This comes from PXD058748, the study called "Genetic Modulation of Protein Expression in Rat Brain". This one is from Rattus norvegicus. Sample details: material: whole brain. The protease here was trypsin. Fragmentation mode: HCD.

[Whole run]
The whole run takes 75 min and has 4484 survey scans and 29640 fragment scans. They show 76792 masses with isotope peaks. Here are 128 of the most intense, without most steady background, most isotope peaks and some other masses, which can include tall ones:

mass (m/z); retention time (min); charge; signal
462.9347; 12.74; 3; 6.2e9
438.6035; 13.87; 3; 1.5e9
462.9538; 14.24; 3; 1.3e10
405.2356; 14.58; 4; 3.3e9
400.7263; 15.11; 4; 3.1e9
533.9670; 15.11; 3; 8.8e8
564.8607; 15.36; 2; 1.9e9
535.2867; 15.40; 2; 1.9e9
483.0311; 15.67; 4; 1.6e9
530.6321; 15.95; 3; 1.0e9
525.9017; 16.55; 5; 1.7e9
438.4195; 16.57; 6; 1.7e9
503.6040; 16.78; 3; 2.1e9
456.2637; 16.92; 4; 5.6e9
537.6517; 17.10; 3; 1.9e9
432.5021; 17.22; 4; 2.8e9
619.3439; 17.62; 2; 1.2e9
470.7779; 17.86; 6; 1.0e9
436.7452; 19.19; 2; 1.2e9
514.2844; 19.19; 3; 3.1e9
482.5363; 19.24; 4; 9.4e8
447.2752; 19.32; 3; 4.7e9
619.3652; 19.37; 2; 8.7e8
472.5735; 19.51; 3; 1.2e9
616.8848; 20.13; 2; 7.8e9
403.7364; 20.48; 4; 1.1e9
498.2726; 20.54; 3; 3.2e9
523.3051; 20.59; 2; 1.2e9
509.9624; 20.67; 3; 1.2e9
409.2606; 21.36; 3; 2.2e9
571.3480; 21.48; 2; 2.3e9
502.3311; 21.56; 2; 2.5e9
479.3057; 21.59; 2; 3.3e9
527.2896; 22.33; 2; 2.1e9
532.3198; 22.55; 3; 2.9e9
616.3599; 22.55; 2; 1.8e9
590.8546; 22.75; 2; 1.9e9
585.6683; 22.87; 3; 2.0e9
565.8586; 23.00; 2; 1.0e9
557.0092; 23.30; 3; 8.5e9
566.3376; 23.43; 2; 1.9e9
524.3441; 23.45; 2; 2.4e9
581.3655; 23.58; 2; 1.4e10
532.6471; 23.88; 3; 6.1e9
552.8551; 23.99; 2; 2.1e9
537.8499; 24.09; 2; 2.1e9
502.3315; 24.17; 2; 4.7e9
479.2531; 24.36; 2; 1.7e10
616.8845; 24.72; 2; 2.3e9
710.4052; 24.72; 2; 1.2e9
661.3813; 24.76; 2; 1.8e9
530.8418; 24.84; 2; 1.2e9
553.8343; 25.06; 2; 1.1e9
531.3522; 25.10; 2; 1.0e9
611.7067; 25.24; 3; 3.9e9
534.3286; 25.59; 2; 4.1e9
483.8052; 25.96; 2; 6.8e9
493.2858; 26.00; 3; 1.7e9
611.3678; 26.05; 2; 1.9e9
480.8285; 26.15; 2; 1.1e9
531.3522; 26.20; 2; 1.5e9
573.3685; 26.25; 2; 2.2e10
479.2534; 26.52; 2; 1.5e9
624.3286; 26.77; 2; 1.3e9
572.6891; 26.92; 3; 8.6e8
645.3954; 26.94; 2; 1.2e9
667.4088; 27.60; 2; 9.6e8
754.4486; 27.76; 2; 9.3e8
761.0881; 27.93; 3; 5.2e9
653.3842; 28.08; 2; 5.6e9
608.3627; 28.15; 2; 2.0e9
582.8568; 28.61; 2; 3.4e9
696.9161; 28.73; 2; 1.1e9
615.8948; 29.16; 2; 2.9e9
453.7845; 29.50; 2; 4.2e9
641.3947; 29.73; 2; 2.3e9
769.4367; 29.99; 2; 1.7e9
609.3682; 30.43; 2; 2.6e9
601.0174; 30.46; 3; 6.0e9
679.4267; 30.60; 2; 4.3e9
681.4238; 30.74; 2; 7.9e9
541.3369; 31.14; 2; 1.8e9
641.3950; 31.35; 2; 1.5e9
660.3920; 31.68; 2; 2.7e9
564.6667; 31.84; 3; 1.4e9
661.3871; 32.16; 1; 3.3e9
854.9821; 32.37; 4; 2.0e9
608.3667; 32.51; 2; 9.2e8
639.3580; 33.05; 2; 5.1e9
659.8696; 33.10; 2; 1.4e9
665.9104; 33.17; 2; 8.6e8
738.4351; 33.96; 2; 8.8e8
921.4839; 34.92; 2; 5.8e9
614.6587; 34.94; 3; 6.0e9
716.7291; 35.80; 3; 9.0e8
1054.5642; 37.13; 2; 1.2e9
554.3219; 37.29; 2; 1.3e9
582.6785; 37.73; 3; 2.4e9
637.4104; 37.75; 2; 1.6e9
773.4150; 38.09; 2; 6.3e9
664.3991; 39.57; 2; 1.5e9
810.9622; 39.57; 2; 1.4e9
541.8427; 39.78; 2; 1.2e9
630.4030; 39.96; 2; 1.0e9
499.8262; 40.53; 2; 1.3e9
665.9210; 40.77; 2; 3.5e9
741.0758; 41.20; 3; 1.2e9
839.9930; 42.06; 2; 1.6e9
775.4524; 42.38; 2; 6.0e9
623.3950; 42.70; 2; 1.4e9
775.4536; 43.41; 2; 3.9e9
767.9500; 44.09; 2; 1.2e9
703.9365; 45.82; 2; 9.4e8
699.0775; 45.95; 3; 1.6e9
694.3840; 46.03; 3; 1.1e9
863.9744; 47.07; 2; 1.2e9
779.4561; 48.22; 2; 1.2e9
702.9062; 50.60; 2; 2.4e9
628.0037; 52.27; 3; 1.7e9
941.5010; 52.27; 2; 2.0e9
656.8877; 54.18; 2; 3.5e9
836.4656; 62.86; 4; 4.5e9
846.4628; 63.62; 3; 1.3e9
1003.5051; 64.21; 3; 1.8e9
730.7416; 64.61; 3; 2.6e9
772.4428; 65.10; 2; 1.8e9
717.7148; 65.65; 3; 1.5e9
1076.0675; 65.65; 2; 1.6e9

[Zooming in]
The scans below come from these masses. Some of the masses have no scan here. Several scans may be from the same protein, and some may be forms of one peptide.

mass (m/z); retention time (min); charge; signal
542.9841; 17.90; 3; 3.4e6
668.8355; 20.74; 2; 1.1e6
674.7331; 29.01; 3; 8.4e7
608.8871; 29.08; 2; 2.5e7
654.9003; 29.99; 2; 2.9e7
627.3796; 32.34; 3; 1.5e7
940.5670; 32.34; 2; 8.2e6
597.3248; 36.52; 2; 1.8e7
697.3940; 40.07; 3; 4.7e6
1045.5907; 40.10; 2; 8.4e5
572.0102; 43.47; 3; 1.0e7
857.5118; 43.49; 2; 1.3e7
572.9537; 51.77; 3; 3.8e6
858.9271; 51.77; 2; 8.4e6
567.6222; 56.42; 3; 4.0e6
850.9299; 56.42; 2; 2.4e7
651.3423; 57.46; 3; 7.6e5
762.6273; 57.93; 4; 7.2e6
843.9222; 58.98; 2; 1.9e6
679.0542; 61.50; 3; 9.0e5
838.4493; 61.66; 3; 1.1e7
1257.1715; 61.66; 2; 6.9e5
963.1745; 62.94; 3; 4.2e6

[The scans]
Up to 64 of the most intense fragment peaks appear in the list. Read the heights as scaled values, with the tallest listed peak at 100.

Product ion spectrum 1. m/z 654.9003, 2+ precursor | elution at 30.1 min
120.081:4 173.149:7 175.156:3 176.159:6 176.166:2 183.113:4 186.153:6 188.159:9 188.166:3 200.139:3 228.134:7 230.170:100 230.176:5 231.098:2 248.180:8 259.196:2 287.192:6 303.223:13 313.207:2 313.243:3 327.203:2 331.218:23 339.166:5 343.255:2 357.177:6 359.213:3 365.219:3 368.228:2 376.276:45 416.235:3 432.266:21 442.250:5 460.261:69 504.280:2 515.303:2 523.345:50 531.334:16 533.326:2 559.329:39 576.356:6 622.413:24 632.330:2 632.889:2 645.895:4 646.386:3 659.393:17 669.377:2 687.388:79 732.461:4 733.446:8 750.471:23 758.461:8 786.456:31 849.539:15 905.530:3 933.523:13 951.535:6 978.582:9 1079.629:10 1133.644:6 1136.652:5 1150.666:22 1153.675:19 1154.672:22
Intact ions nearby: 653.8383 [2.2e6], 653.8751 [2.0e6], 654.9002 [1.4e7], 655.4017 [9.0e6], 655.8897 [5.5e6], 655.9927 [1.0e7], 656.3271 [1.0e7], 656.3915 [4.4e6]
Candidate peptides:
  (tmt)-TEVQVFK(tmt) - 99%
From: Exocyst complex component 2 (Exoc2, O54921)
Assigned peaks:
  376.28 y1
  523.35 y2
  622.41 y3
  750.47 y4
  849.54 y5
  978.58 y6
  331.22 b1
  460.26 b2
  559.33 b3
  687.39 b4
  786.46 b5
  933.52 b6
  732.46 y4-18
  733.45 y4-17
  442.25 b2-18
  669.38 b4-18
  303.22 a1
  432.27 a2
  531.33 a3
  659.39 a4
  758.46 a5
  905.53 a6
  645.90 prec-18(2+)
  646.39 prec-17(2+)
  200.14 internal VQ-28
  228.13 internal VQ
  327.20 internal VQV
  339.17 internal EVQ-18
  357.18 internal EVQ
  120.08 imm F
  230.17 cleaved tag

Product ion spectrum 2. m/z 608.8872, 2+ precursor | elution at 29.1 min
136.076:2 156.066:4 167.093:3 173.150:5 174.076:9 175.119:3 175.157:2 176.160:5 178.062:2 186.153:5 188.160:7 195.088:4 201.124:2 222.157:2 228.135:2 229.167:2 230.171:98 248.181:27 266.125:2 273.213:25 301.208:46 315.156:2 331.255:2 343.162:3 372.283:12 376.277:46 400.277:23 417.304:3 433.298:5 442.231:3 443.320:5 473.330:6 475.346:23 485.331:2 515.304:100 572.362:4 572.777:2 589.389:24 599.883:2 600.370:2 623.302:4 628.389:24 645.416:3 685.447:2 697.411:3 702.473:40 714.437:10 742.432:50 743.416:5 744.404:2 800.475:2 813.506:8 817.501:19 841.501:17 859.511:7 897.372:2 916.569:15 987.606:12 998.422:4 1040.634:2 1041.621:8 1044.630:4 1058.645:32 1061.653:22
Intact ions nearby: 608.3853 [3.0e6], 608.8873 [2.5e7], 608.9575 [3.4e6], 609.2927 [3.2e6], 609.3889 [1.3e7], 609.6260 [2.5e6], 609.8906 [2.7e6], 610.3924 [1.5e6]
Candidate peptides:
  (tmt)-AVDLNVK(tmt) - 99%
From: Mitochondrial intermediate peptidase (Mipep, Q01992)
Assigned peaks:
  376.28 y1
  475.35 y2
  589.39 y3
  702.47 y4
  817.50 y5
  916.57 y6
  301.21 b1
  400.28 b2
  515.30 b3
  628.39 b4
  742.43 b5
  841.50 b6
  572.36 y3-17
  685.45 y4-17
  800.48 y5-17
  273.21 a1
  372.28 a2
  714.44 a5
  813.51 a6
  599.88 prec-18(2+)
  600.37 prec-17(2+)
  228.14 internal LN
  343.16 internal DLN
  442.23 internal VDLN
  230.17 cleaved tag

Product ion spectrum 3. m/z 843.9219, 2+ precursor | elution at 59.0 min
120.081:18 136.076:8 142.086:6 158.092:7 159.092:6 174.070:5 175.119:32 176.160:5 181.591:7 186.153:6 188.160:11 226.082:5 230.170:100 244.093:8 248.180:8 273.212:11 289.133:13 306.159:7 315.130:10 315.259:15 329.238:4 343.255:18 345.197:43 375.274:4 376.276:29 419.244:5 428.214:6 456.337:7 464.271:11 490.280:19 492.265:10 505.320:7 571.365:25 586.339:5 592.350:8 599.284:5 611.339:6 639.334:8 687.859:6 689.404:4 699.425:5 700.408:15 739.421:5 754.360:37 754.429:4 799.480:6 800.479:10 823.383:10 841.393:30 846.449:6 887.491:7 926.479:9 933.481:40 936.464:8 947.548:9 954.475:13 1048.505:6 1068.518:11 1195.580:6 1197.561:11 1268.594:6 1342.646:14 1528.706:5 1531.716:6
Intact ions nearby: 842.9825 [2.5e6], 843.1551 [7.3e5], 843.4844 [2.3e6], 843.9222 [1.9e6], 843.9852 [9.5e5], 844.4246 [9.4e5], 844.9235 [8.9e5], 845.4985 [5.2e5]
Candidate peptides:
  (tmt)-DFFDSLNEAIMR - 99%
From: a variant or close relative of Excitatory amino acid transporter 1 (Slc1a3, P24942)
Assigned peaks:
  175.12 y1
  306.16 y2
  419.24 y3
  490.28 y4
  846.45 y7
  933.48 y8
  1048.51 y9
  1195.58 y10
  1342.65 y11
  345.20 b1
  492.27 b2
  639.33 b3
  754.36 b4
  841.39 b5
  954.48 b6
  1068.52 b7
  1197.56 b8
  1268.59 b9
  158.09 y1-17
  289.13 y2-17
  823.38 b5-18
  936.46 b6-18
  464.27 a2
  611.34 a3
  926.48 a6
  226.08 internal NE-18
  244.09 internal NE
  315.13 internal NEA
  428.21 internal LNEA
  120.08 imm F
  230.17 cleaved tag
Apparently also in the isolation window: (tmt)-LLDEVFFSEK(tmt), 2+, precursor 842.98. Ions: y1 376.28, b2 456.34, y2 505.32, b3 571.37, y3 592.35, b4 700.41, y4 739.42, b5 799.48

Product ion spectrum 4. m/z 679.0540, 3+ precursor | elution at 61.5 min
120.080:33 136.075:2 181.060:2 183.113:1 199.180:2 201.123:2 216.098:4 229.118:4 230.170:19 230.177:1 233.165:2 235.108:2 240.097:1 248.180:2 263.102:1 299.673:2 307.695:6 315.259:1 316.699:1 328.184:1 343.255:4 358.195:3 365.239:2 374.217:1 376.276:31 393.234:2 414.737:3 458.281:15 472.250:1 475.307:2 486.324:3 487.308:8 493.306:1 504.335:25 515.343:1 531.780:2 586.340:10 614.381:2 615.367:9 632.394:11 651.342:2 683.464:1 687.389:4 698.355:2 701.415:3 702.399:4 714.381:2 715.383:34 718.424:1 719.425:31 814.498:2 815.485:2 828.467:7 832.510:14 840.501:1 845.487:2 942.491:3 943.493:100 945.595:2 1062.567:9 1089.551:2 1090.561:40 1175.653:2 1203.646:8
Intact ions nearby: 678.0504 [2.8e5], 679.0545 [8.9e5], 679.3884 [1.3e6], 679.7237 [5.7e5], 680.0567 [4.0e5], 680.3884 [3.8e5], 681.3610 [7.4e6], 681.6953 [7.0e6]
Candidate peptides:
  (tmt)-LDQELDFILSQQK(tmt) - 99%
From: Nuclear pore glycoprotein p62 (Nup62, P17955)
Assigned peaks:
  376.28 y1
  504.34 y2
  632.39 y3
  316.70 y3(2+)
  719.43 y4
  832.51 y5
  945.60 y6
  343.26 b1
  458.28 b2
  586.34 b3
  715.38 b4
  828.47 b5
  943.49 b6
  1090.56 b7
  1203.65 b8
  486.32 y2-18
  487.31 y2-17
  614.38 y3-18
  615.37 y3-17
  701.42 y4-18
  702.40 y4-17
  814.50 y5-18
  815.49 y5-17
  698.36 b4-17
  315.26 a1
  687.39 a4
  1062.57 a7
  1175.65 a8
  183.11 internal LS-18
  201.12 internal LS
  216.10 internal SQ
  229.12 internal LD
  235.11 internal DF-28
  263.10 internal DF
  120.08 imm F
  230.17 cleaved tag

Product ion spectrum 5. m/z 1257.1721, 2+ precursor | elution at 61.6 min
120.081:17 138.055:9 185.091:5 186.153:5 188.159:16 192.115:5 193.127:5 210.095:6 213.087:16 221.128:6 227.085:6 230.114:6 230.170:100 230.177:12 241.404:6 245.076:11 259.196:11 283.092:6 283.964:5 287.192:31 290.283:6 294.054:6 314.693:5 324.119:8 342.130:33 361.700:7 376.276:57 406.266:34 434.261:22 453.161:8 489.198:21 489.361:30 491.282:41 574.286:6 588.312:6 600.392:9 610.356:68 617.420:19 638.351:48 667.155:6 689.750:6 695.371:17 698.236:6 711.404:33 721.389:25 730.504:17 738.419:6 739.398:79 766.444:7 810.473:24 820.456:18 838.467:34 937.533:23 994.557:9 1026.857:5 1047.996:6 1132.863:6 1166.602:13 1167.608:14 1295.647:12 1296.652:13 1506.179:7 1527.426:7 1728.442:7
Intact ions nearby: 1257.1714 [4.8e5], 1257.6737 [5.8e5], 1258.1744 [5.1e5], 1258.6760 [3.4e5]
Candidate peptides:
  (tmt)-GFGFTVVGGDEPDEFLQIK(tmt) - 99%
From: Membrane-associated guanylate kinase, WW and PDZ domain-containing protein 1 (Magi1, Q4L1J4)
Assigned peaks:
  376.28 y1
  489.36 y2
  617.42 y3
  730.50 y4
  287.19 b1
  434.26 b2
  491.28 b3
  638.35 b4
  739.40 b5
  838.47 b6
  937.53 b7
  994.56 b8
  1166.60 b10
  1295.65 b11
  600.39 y3-17
  721.39 b5-18
  820.46 b6-18
  259.20 a1
  406.27 a2
  610.36 a4
  711.40 a5
  810.47 a6
  185.09 internal PD-28
  213.09 internal PD
  245.08 internal DE
  324.12 internal DEP-18
  342.13 internal DEP
  489.20 internal PDEF
  120.08 imm F
  230.17 cleaved tag
  1167.61 b10 13C
  1296.65 b11 13C

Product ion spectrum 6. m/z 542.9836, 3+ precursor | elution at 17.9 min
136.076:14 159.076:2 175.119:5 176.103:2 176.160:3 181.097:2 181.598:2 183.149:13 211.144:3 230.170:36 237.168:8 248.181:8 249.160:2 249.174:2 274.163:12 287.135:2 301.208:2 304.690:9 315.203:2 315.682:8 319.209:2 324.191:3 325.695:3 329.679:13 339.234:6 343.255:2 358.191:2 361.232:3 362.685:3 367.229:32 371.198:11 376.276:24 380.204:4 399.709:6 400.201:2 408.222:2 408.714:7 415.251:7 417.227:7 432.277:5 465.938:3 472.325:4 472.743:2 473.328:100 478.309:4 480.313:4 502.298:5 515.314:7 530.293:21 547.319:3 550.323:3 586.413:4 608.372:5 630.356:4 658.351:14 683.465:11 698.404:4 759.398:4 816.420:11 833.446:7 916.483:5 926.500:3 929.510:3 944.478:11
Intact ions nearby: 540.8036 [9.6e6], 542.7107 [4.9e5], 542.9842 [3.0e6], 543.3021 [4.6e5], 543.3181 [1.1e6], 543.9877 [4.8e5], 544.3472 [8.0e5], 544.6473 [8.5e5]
Candidate peptides:
  (tmt)-HYQTGQPLPK(tmt) - 99%
From: Mitochondrial intermediate peptidase (Mipep, Q01992)
Assigned peaks:
  376.28 y1
  473.33 y2
  237.17 y2(2+)
  586.41 y3
  683.47 y4
  367.23 b1
  530.29 b2
  658.35 b3
  329.68 b3(2+)
  759.40 b4
  380.20 b4(2+)
  816.42 b5
  408.71 b5(2+)
  944.48 b6
  472.74 b6(2+)
  371.20 b4-18(2+)
  399.71 b5-18(2+)
  400.20 b5-17(2+)
  339.23 a1
  502.30 a2
  630.36 a3
  916.48 a6
  159.08 internal TG
  183.15 internal PL-28
  211.14 internal PL
  287.14 internal QTG
  136.08 imm Y
  230.17 cleaved tag

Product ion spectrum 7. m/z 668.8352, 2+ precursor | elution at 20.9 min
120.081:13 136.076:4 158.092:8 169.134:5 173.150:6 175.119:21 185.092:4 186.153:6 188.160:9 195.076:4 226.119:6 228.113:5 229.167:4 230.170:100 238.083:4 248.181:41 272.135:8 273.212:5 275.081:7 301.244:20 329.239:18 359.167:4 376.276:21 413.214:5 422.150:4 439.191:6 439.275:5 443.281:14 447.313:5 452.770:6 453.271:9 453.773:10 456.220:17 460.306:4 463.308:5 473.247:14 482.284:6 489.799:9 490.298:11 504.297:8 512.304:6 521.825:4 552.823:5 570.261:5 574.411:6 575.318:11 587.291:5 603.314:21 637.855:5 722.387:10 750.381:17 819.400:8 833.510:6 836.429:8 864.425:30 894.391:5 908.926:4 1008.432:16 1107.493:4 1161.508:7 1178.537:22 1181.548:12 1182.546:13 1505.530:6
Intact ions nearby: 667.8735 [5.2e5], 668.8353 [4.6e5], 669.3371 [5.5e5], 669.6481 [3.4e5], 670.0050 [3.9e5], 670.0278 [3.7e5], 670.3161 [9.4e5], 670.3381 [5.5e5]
Candidate peptides:
  (tmt)-VNC(cam)FNPSNR - 99%
From: PNMA family member 3 (Pnma3, D3Z8Y9)
Assigned peaks:
  175.12 y1
  473.25 y4
  587.29 y5
  894.39 y7
  1008.43 y8
  329.24 b1
  443.28 b2
  603.31 b3
  750.38 b4
  864.43 b5
  158.09 y1-17
  272.14 y2-17
  359.17 y3-17
  456.22 y4-17
  570.26 y5-17
  301.24 a1
  575.32 a3
  722.39 a4
  836.43 a5
  422.15 internal NC(cam)F
  120.08 imm F
  230.17 cleaved tag

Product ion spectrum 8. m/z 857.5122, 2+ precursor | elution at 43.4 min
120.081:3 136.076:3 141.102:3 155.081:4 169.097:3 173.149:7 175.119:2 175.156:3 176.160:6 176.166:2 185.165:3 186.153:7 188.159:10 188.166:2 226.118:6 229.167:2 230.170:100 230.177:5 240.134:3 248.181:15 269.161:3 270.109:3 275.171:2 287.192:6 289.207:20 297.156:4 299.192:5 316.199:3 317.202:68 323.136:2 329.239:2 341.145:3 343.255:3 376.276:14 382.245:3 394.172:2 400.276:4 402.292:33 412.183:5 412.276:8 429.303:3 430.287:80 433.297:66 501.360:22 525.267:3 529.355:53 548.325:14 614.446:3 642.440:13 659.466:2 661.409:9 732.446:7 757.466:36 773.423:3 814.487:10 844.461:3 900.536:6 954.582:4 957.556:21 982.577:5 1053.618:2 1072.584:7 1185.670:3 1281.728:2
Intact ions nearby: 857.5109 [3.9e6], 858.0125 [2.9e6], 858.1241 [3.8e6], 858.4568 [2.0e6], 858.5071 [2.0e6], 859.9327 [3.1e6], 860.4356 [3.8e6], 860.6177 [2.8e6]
Candidate peptides:
  (tmt)-SLVLDGPAALDGK(tmt) - 99%
From: Membrane-associated guanylate kinase, WW and PDZ domain-containing protein 1 (Magi1, Q4L1J4)
Assigned peaks:
  376.28 y1
  433.30 y2
  548.33 y3
  661.41 y4
  732.45 y5
  900.54 y7
  957.56 y8
  1072.58 y9
  1185.67 y10
  317.20 b1
  430.29 b2
  529.36 b3
  642.44 b4
  757.47 b5
  814.49 b6
  982.58 b8
  1053.62 b9
  1281.73 b11
  412.28 b2-18
  289.21 a1
  402.29 a2
  501.36 a3
  614.45 a4
  954.58 a8
  141.10 internal PA-28
  155.08 internal GP
  169.10 internal PA
  226.12 internal GPA
  240.13 internal PAA
  270.11 internal DGP
  297.16 internal GPAA
  341.15 internal DGPA
  525.27 internal PAALDG
  230.17 cleaved tag

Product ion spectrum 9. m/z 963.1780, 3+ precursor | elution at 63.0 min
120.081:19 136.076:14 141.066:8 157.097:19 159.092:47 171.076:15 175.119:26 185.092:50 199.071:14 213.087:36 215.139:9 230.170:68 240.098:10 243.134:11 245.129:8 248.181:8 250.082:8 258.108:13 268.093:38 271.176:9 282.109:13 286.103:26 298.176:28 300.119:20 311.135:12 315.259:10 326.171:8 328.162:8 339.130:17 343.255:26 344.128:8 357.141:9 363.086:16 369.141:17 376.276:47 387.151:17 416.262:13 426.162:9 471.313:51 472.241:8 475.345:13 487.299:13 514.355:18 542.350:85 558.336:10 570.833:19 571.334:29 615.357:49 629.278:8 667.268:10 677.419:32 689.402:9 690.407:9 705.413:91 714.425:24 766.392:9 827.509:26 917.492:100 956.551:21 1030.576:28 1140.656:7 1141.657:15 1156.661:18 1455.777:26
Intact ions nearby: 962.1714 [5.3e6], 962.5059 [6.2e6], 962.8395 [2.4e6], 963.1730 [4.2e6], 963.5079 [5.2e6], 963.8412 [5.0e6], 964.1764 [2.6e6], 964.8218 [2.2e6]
Candidate peptides:
  (tmt)-LQAYPDIWSEPSDSLELVGAAGALR - 99%
From: Immunoglobulin superfamily, member 1 (Igsf1, A0A8I6ATC3)
Assigned peaks:
  175.12 y1
  416.26 y4
  487.30 y5
  558.34 y6
  615.36 y7
  714.43 y8
  827.51 y9
  956.55 y10
  1156.66 y12
  1455.78 y15
  343.26 b1
  471.31 b2
  542.35 b3
  705.41 b4
  917.49 b6
  1030.58 b7
  271.18 y2-17
  315.26 a1
  514.36 a3
  677.42 a4
  157.10 internal VG
  185.09 internal PS
  213.09 internal PD
  215.14 internal LE-28
  243.13 internal LE
  282.11 internal PSD-18
  300.12 internal PSD
  326.17 internal PDI
  387.15 internal PSDS
  629.28 internal PSDSLE
  136.08 imm Y
  159.09 imm W
  230.17 cleaved tag

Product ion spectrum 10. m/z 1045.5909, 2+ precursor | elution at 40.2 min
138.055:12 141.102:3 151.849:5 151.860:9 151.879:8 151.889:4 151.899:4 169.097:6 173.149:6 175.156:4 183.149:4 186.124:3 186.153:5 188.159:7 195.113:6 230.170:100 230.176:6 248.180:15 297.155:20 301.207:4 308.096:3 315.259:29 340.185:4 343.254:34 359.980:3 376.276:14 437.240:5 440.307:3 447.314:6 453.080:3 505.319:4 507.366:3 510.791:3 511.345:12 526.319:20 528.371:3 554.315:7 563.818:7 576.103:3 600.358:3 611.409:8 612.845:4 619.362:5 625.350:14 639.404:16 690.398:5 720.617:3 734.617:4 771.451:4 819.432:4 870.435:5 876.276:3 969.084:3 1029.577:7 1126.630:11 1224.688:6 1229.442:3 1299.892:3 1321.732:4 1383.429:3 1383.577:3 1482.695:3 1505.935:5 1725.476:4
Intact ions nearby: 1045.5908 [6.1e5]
Candidate peptides:
  (tmt)-LPAQMPPPPLEANEK(tmt) - 99%
From: Ubiquitin carboxyl-terminal hydrolase 8 (Usp8, D3ZN39)
Assigned peaks:
  376.28 y1
  505.32 y2
  619.36 y3
  690.40 y4
  1029.58 y7
  1126.63 y8
  563.82 y8(2+)
  343.25 b1
  440.31 b2
  511.35 b3
  639.40 b4
  315.26 a1
  611.41 a4
  297.16 internal PAQ
  340.19 internal PLE
  437.24 internal PPLE
  230.17 cleaved tag

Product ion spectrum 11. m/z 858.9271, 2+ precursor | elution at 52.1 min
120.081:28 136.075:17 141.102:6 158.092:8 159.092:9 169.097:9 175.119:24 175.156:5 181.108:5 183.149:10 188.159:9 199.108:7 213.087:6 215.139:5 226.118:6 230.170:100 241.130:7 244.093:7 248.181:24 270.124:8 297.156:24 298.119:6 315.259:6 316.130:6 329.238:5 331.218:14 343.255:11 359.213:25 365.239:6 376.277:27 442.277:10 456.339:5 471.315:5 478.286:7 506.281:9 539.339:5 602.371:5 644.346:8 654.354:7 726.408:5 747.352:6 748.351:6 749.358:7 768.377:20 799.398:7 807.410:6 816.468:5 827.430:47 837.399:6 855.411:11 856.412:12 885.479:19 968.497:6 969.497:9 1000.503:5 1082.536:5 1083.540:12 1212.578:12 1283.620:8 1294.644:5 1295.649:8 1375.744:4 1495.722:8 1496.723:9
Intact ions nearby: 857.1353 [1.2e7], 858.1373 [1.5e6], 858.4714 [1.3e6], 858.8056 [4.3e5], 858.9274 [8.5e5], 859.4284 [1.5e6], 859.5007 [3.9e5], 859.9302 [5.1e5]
Candidate peptides:
  (tmt)-EFFDSLNEAIM(ox)R - 99%
From: Excitatory amino acid transporter 1 (Slc1a3, P24942)
Assigned peaks:
  175.12 y1
  749.36 y6
  359.21 b1
  506.28 b2
  768.38 b4
  855.41 b5
  968.50 b6
  1082.54 b7
  158.09 y1-17
  442.28 y4-64
  885.48 y8-64
  1000.50 y9-64
  1294.64 y11-64
  837.40 b5-18
  331.22 a1
  478.29 a2
  120.08 imm F
  230.17 cleaved tag

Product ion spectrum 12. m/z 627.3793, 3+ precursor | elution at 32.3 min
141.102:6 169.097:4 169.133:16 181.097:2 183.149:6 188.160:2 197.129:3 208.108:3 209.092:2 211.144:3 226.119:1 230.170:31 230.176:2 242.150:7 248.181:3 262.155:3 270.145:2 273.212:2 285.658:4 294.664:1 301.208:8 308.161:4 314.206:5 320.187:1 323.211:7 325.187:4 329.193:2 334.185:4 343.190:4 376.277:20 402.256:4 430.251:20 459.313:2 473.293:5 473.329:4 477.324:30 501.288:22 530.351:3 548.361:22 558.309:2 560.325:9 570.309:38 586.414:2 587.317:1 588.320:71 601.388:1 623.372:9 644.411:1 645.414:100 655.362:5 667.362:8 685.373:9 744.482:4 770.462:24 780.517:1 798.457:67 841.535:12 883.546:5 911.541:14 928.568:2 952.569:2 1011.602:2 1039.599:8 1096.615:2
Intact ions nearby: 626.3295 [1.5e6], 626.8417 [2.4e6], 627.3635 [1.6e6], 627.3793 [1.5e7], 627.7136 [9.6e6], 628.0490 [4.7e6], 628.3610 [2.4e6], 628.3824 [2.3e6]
Candidate peptides:
  (tmt)-AEASPIIQPVPATK(tmt) - 99%
From: Ubiquitin carboxyl-terminal hydrolase 8 (Usp8, D3ZN39)
Assigned peaks:
  376.28 y1
  477.32 y2
  548.36 y3
  645.41 y4
  323.21 y4(2+)
  744.48 y5
  841.54 y6
  301.21 b1
  430.25 b2
  501.29 b3
  588.32 b4
  685.37 b5
  798.46 b6
  911.54 b7
  1039.60 b8
  459.31 y2-18
  530.35 y3-18
  314.21 y4-18(2+)
  952.57 y7-17
  570.31 b4-18
  667.36 b5-18
  273.21 a1
  402.26 a2
  473.29 a3
  560.33 a4
  770.46 a6
  883.55 a7
  1011.60 a8
  141.10 internal PA-28
  169.10 internal PA
  169.13 internal PV-28
  183.15 internal PI-28
  197.13 internal PV
  211.14 internal PI
  226.12 internal QP
  242.15 internal IQ
  270.15 internal PAT
  325.19 internal QPV
  230.17 cleaved tag

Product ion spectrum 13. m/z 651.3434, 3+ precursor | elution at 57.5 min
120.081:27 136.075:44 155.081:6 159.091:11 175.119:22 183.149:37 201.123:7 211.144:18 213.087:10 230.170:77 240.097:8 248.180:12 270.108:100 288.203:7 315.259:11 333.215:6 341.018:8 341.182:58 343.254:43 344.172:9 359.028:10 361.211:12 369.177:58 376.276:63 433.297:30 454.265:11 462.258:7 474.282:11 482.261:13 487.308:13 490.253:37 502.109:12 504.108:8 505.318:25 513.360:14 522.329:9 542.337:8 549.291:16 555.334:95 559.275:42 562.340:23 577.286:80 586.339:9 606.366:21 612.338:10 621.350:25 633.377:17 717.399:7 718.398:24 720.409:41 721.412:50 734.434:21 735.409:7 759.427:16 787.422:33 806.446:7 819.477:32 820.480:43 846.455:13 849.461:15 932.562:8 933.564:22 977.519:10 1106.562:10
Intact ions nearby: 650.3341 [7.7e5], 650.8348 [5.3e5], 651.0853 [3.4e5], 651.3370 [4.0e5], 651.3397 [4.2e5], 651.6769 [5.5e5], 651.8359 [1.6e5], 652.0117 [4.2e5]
Candidate peptides:
  (tmt)-LPDYQEQDIFLWR - 50%
  (tmt)-IPDYQEQDIFLWR - 50%
The I/L forms fit the peaks equally well.
From: Membrane-associated guanylate kinase, WW and PDZ domain-containing protein 1 (Magi1, Q4L1J4)
Assigned peaks for the leading candidate:
  175.12 y1
  474.28 y3
  621.35 y4
  734.43 y5
  849.46 y6
  977.52 y7
  1106.56 y8
  343.25 b1
  555.33 b3
  718.40 b4
  846.46 b5
  344.17 y2-17
  315.26 a1
  120.08 imm F
  136.08 imm Y
  159.09 imm W
  230.17 cleaved tag

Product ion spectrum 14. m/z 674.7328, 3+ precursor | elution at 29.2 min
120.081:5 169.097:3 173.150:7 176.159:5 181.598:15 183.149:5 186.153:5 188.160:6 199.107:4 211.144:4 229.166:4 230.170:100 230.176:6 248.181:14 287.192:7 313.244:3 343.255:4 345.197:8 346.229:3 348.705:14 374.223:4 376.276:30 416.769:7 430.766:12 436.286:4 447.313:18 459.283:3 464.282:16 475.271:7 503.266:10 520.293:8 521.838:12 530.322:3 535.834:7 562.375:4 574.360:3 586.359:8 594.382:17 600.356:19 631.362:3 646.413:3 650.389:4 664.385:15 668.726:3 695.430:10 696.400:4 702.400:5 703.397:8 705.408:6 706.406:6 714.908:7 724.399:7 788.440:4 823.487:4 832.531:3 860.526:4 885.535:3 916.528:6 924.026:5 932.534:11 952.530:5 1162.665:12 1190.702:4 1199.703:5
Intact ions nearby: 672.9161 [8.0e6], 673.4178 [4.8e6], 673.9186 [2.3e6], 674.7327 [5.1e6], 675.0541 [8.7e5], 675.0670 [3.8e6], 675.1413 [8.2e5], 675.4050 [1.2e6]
Candidate peptides:
  (tmt)-GSEK(tmt)PLEQTFAK(tmt) - 99%
From: Phosphatidylinositol-3-phosphatase SAC1 (Sacm1l, Q9ES21)
Assigned peaks:
  376.28 y1
  447.31 y2
  594.38 y3
  695.43 y4
  823.49 y5
  952.53 y6
  1162.67 y8
  287.19 b1
  374.22 b2
  503.27 b3
  860.53 b4
  430.77 b4(2+)
  535.83 b6(2+)
  1199.70 b7
  600.36 b7(2+)
  664.39 b8(2+)
  714.91 b9(2+)
  788.44 b10(2+)
  346.23 a2
  475.27 a3
  832.53 a4
  668.73 prec-18(3+)
  120.08 imm F
  230.17 cleaved tag

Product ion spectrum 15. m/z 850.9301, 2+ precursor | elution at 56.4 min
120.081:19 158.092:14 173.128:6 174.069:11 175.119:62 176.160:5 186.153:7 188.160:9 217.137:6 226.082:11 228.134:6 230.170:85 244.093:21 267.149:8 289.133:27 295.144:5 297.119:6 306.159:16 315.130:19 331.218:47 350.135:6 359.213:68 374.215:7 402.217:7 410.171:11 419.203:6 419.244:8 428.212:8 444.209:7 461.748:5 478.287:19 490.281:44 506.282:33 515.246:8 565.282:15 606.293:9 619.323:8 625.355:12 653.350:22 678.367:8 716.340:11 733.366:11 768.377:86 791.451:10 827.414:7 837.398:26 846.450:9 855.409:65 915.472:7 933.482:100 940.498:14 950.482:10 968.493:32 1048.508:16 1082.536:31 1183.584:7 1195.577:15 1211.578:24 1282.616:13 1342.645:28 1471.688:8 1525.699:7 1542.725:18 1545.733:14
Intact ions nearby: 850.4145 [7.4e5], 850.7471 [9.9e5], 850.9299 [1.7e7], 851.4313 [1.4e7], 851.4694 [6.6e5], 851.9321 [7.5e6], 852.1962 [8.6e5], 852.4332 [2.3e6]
Relative to scan 11, the neutral mass is about 15.99 Da lighter. Shared peaks include scan 11's b1, b2, b4, b5, b6, b7 and y1. Shifted by that mass: scan 11's y6 to 733.37.
Candidate peptides:
  (tmt)-EFFDSLNEAIMR - 99%
From: Excitatory amino acid transporter 1 (Slc1a3, P24942)
Assigned peaks:
  175.12 y1
  306.16 y2
  419.24 y3
  490.28 y4
  619.32 y5
  733.37 y6
  846.45 y7
  933.48 y8
  1048.51 y9
  1195.58 y10
  1342.65 y11
  359.21 b1
  506.28 b2
  653.35 b3
  768.38 b4
  855.41 b5
  968.49 b6
  1082.54 b7
  1211.58 b8
  1282.62 b9
  158.09 y1-17
  289.13 y2-17
  402.22 y3-17
  716.34 y6-17
  915.47 y8-18
  837.40 b5-18
  950.48 b6-18
  331.22 a1
  478.29 a2
  625.36 a3
  827.41 a5
  940.50 a6
  1183.58 a8
  226.08 internal NE-18
  228.13 internal LN
  244.09 internal NE
  267.15 internal FF-28
  295.14 internal FF
  297.12 internal NEA-18
  315.13 internal NEA
  350.14 internal FDS
  410.17 internal FFD
  428.21 internal LNEA
  444.21 internal SLNE
  120.08 imm F
  230.17 cleaved tag

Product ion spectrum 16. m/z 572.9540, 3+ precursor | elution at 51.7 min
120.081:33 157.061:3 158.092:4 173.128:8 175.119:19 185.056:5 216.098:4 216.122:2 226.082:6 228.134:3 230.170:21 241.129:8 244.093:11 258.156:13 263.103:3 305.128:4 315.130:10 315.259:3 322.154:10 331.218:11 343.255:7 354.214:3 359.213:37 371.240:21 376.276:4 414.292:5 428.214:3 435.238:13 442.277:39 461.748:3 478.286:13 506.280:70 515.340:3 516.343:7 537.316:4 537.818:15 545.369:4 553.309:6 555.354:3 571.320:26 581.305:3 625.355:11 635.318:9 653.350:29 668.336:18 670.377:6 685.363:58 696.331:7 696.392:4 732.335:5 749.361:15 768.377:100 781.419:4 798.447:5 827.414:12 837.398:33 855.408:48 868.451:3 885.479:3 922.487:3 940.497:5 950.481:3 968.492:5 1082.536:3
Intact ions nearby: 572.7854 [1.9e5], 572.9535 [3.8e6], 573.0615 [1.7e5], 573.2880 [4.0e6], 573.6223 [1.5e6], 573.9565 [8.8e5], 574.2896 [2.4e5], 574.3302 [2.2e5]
Same neutral mass as scan 11, in a different charge state and at about the same time. The peaks in common include that scan's b1, b2, b4, b5, b6, b7, y1 and y6.
Candidate peptides:
  (tmt)-EFFDSLNEAIM(ox)R - 99%
From: Excitatory amino acid transporter 1 (Slc1a3, P24942)
Assigned peaks:
  175.12 y1
  322.15 y2
  435.24 y3
  635.32 y5
  749.36 y6
  359.21 b1
  506.28 b2
  653.35 b3
  768.38 b4
  855.41 b5
  968.49 b6
  1082.54 b7
  158.09 y1-17
  258.16 y2-64
  305.13 y2-17
  371.24 y3-64
  442.28 y4-64
  571.32 y5-64
  685.36 y6-64
  732.34 y6-17
  798.45 y7-64
  885.48 y8-64
  837.40 b5-18
  950.48 b6-18
  331.22 a1
  478.29 a2
  625.36 a3
  827.41 a5
  940.50 a6
  216.10 internal NE-28
  226.08 internal NE-18
  228.13 internal LN
  244.09 internal NE
  263.10 internal FD
  315.13 internal NEA
  428.21 internal LNEA
  120.08 imm F
  230.17 cleaved tag

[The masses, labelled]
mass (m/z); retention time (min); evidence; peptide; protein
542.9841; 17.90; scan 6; (tmt)-HYQTGQPLPK(tmt); Mipep
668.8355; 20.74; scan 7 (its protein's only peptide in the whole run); (tmt)-VNC(cam)FNPSNR; Pnma3 (rests on one peptide)
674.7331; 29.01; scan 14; (tmt)-GSEK(tmt)PLEQTFAK(tmt); Sacm1l
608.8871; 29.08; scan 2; (tmt)-AVDLNVK(tmt); Mipep
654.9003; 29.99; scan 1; (tmt)-TEVQVFK(tmt); Exoc2
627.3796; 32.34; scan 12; (tmt)-AEASPIIQPVPATK(tmt); Usp8
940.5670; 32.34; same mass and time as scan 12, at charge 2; (tmt)-AEASPIIQPVPATK(tmt); Usp8
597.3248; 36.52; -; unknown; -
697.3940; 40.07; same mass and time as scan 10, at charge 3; (tmt)-LPAQMPPPPLEANEK(tmt); Usp8
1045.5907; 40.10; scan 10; (tmt)-LPAQMPPPPLEANEK(tmt); Usp8
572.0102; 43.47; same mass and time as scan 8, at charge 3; (tmt)-SLVLDGPAALDGK(tmt); Magi1
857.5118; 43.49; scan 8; (tmt)-SLVLDGPAALDGK(tmt); Magi1
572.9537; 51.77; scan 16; (tmt)-EFFDSLNEAIM(ox)R; Slc1a3
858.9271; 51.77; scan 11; (tmt)-EFFDSLNEAIM(ox)R; Slc1a3
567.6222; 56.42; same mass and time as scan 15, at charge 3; (tmt)-EFFDSLNEAIMR; Slc1a3
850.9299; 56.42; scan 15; (tmt)-EFFDSLNEAIMR; Slc1a3
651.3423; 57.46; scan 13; (tmt)-LPDYQEQDIFLWR (I or L uncertain); Magi1
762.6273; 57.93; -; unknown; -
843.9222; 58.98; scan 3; (tmt)-DFFDSLNEAIMR; a variant or close relative of Slc1a3
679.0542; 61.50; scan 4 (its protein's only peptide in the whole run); (tmt)-LDQELDFILSQQK(tmt); Nup62 (rests on one peptide)
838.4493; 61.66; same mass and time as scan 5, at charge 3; (tmt)-GFGFTVVGGDEPDEFLQIK(tmt); Magi1
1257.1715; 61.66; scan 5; (tmt)-GFGFTVVGGDEPDEFLQIK(tmt); Magi1
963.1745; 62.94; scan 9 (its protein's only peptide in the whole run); (tmt)-LQAYPDIWSEPSDSLELVGAAGALR; Igsf1 (rests on one peptide)

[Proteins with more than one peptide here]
- Scans 2 and 6: 2 peptides of Mitochondrial intermediate peptidase (Mipep, Q01992). These scans cover residues 203-209 and 543-552 of its 710 residues.
- Scans 3, 11, 15 and 16: 2 peptides of Excitatory amino acid transporter 1 (Slc1a3, P24942) or of its close relatives.
- Scans 5, 8 and 13: 3 peptides of Membrane-associated guanylate kinase, WW and PDZ domain-containing protein 1 (Magi1, Q4L1J4). These scans cover residues 480-511 and 833-845 of its 1255 residues.
- Scans 10 and 12: 2 peptides of Ubiquitin carboxyl-terminal hydrolase 8 (Usp8, D3ZN39). These scans cover residues 347-361 and 389-402 of its 1081 residues.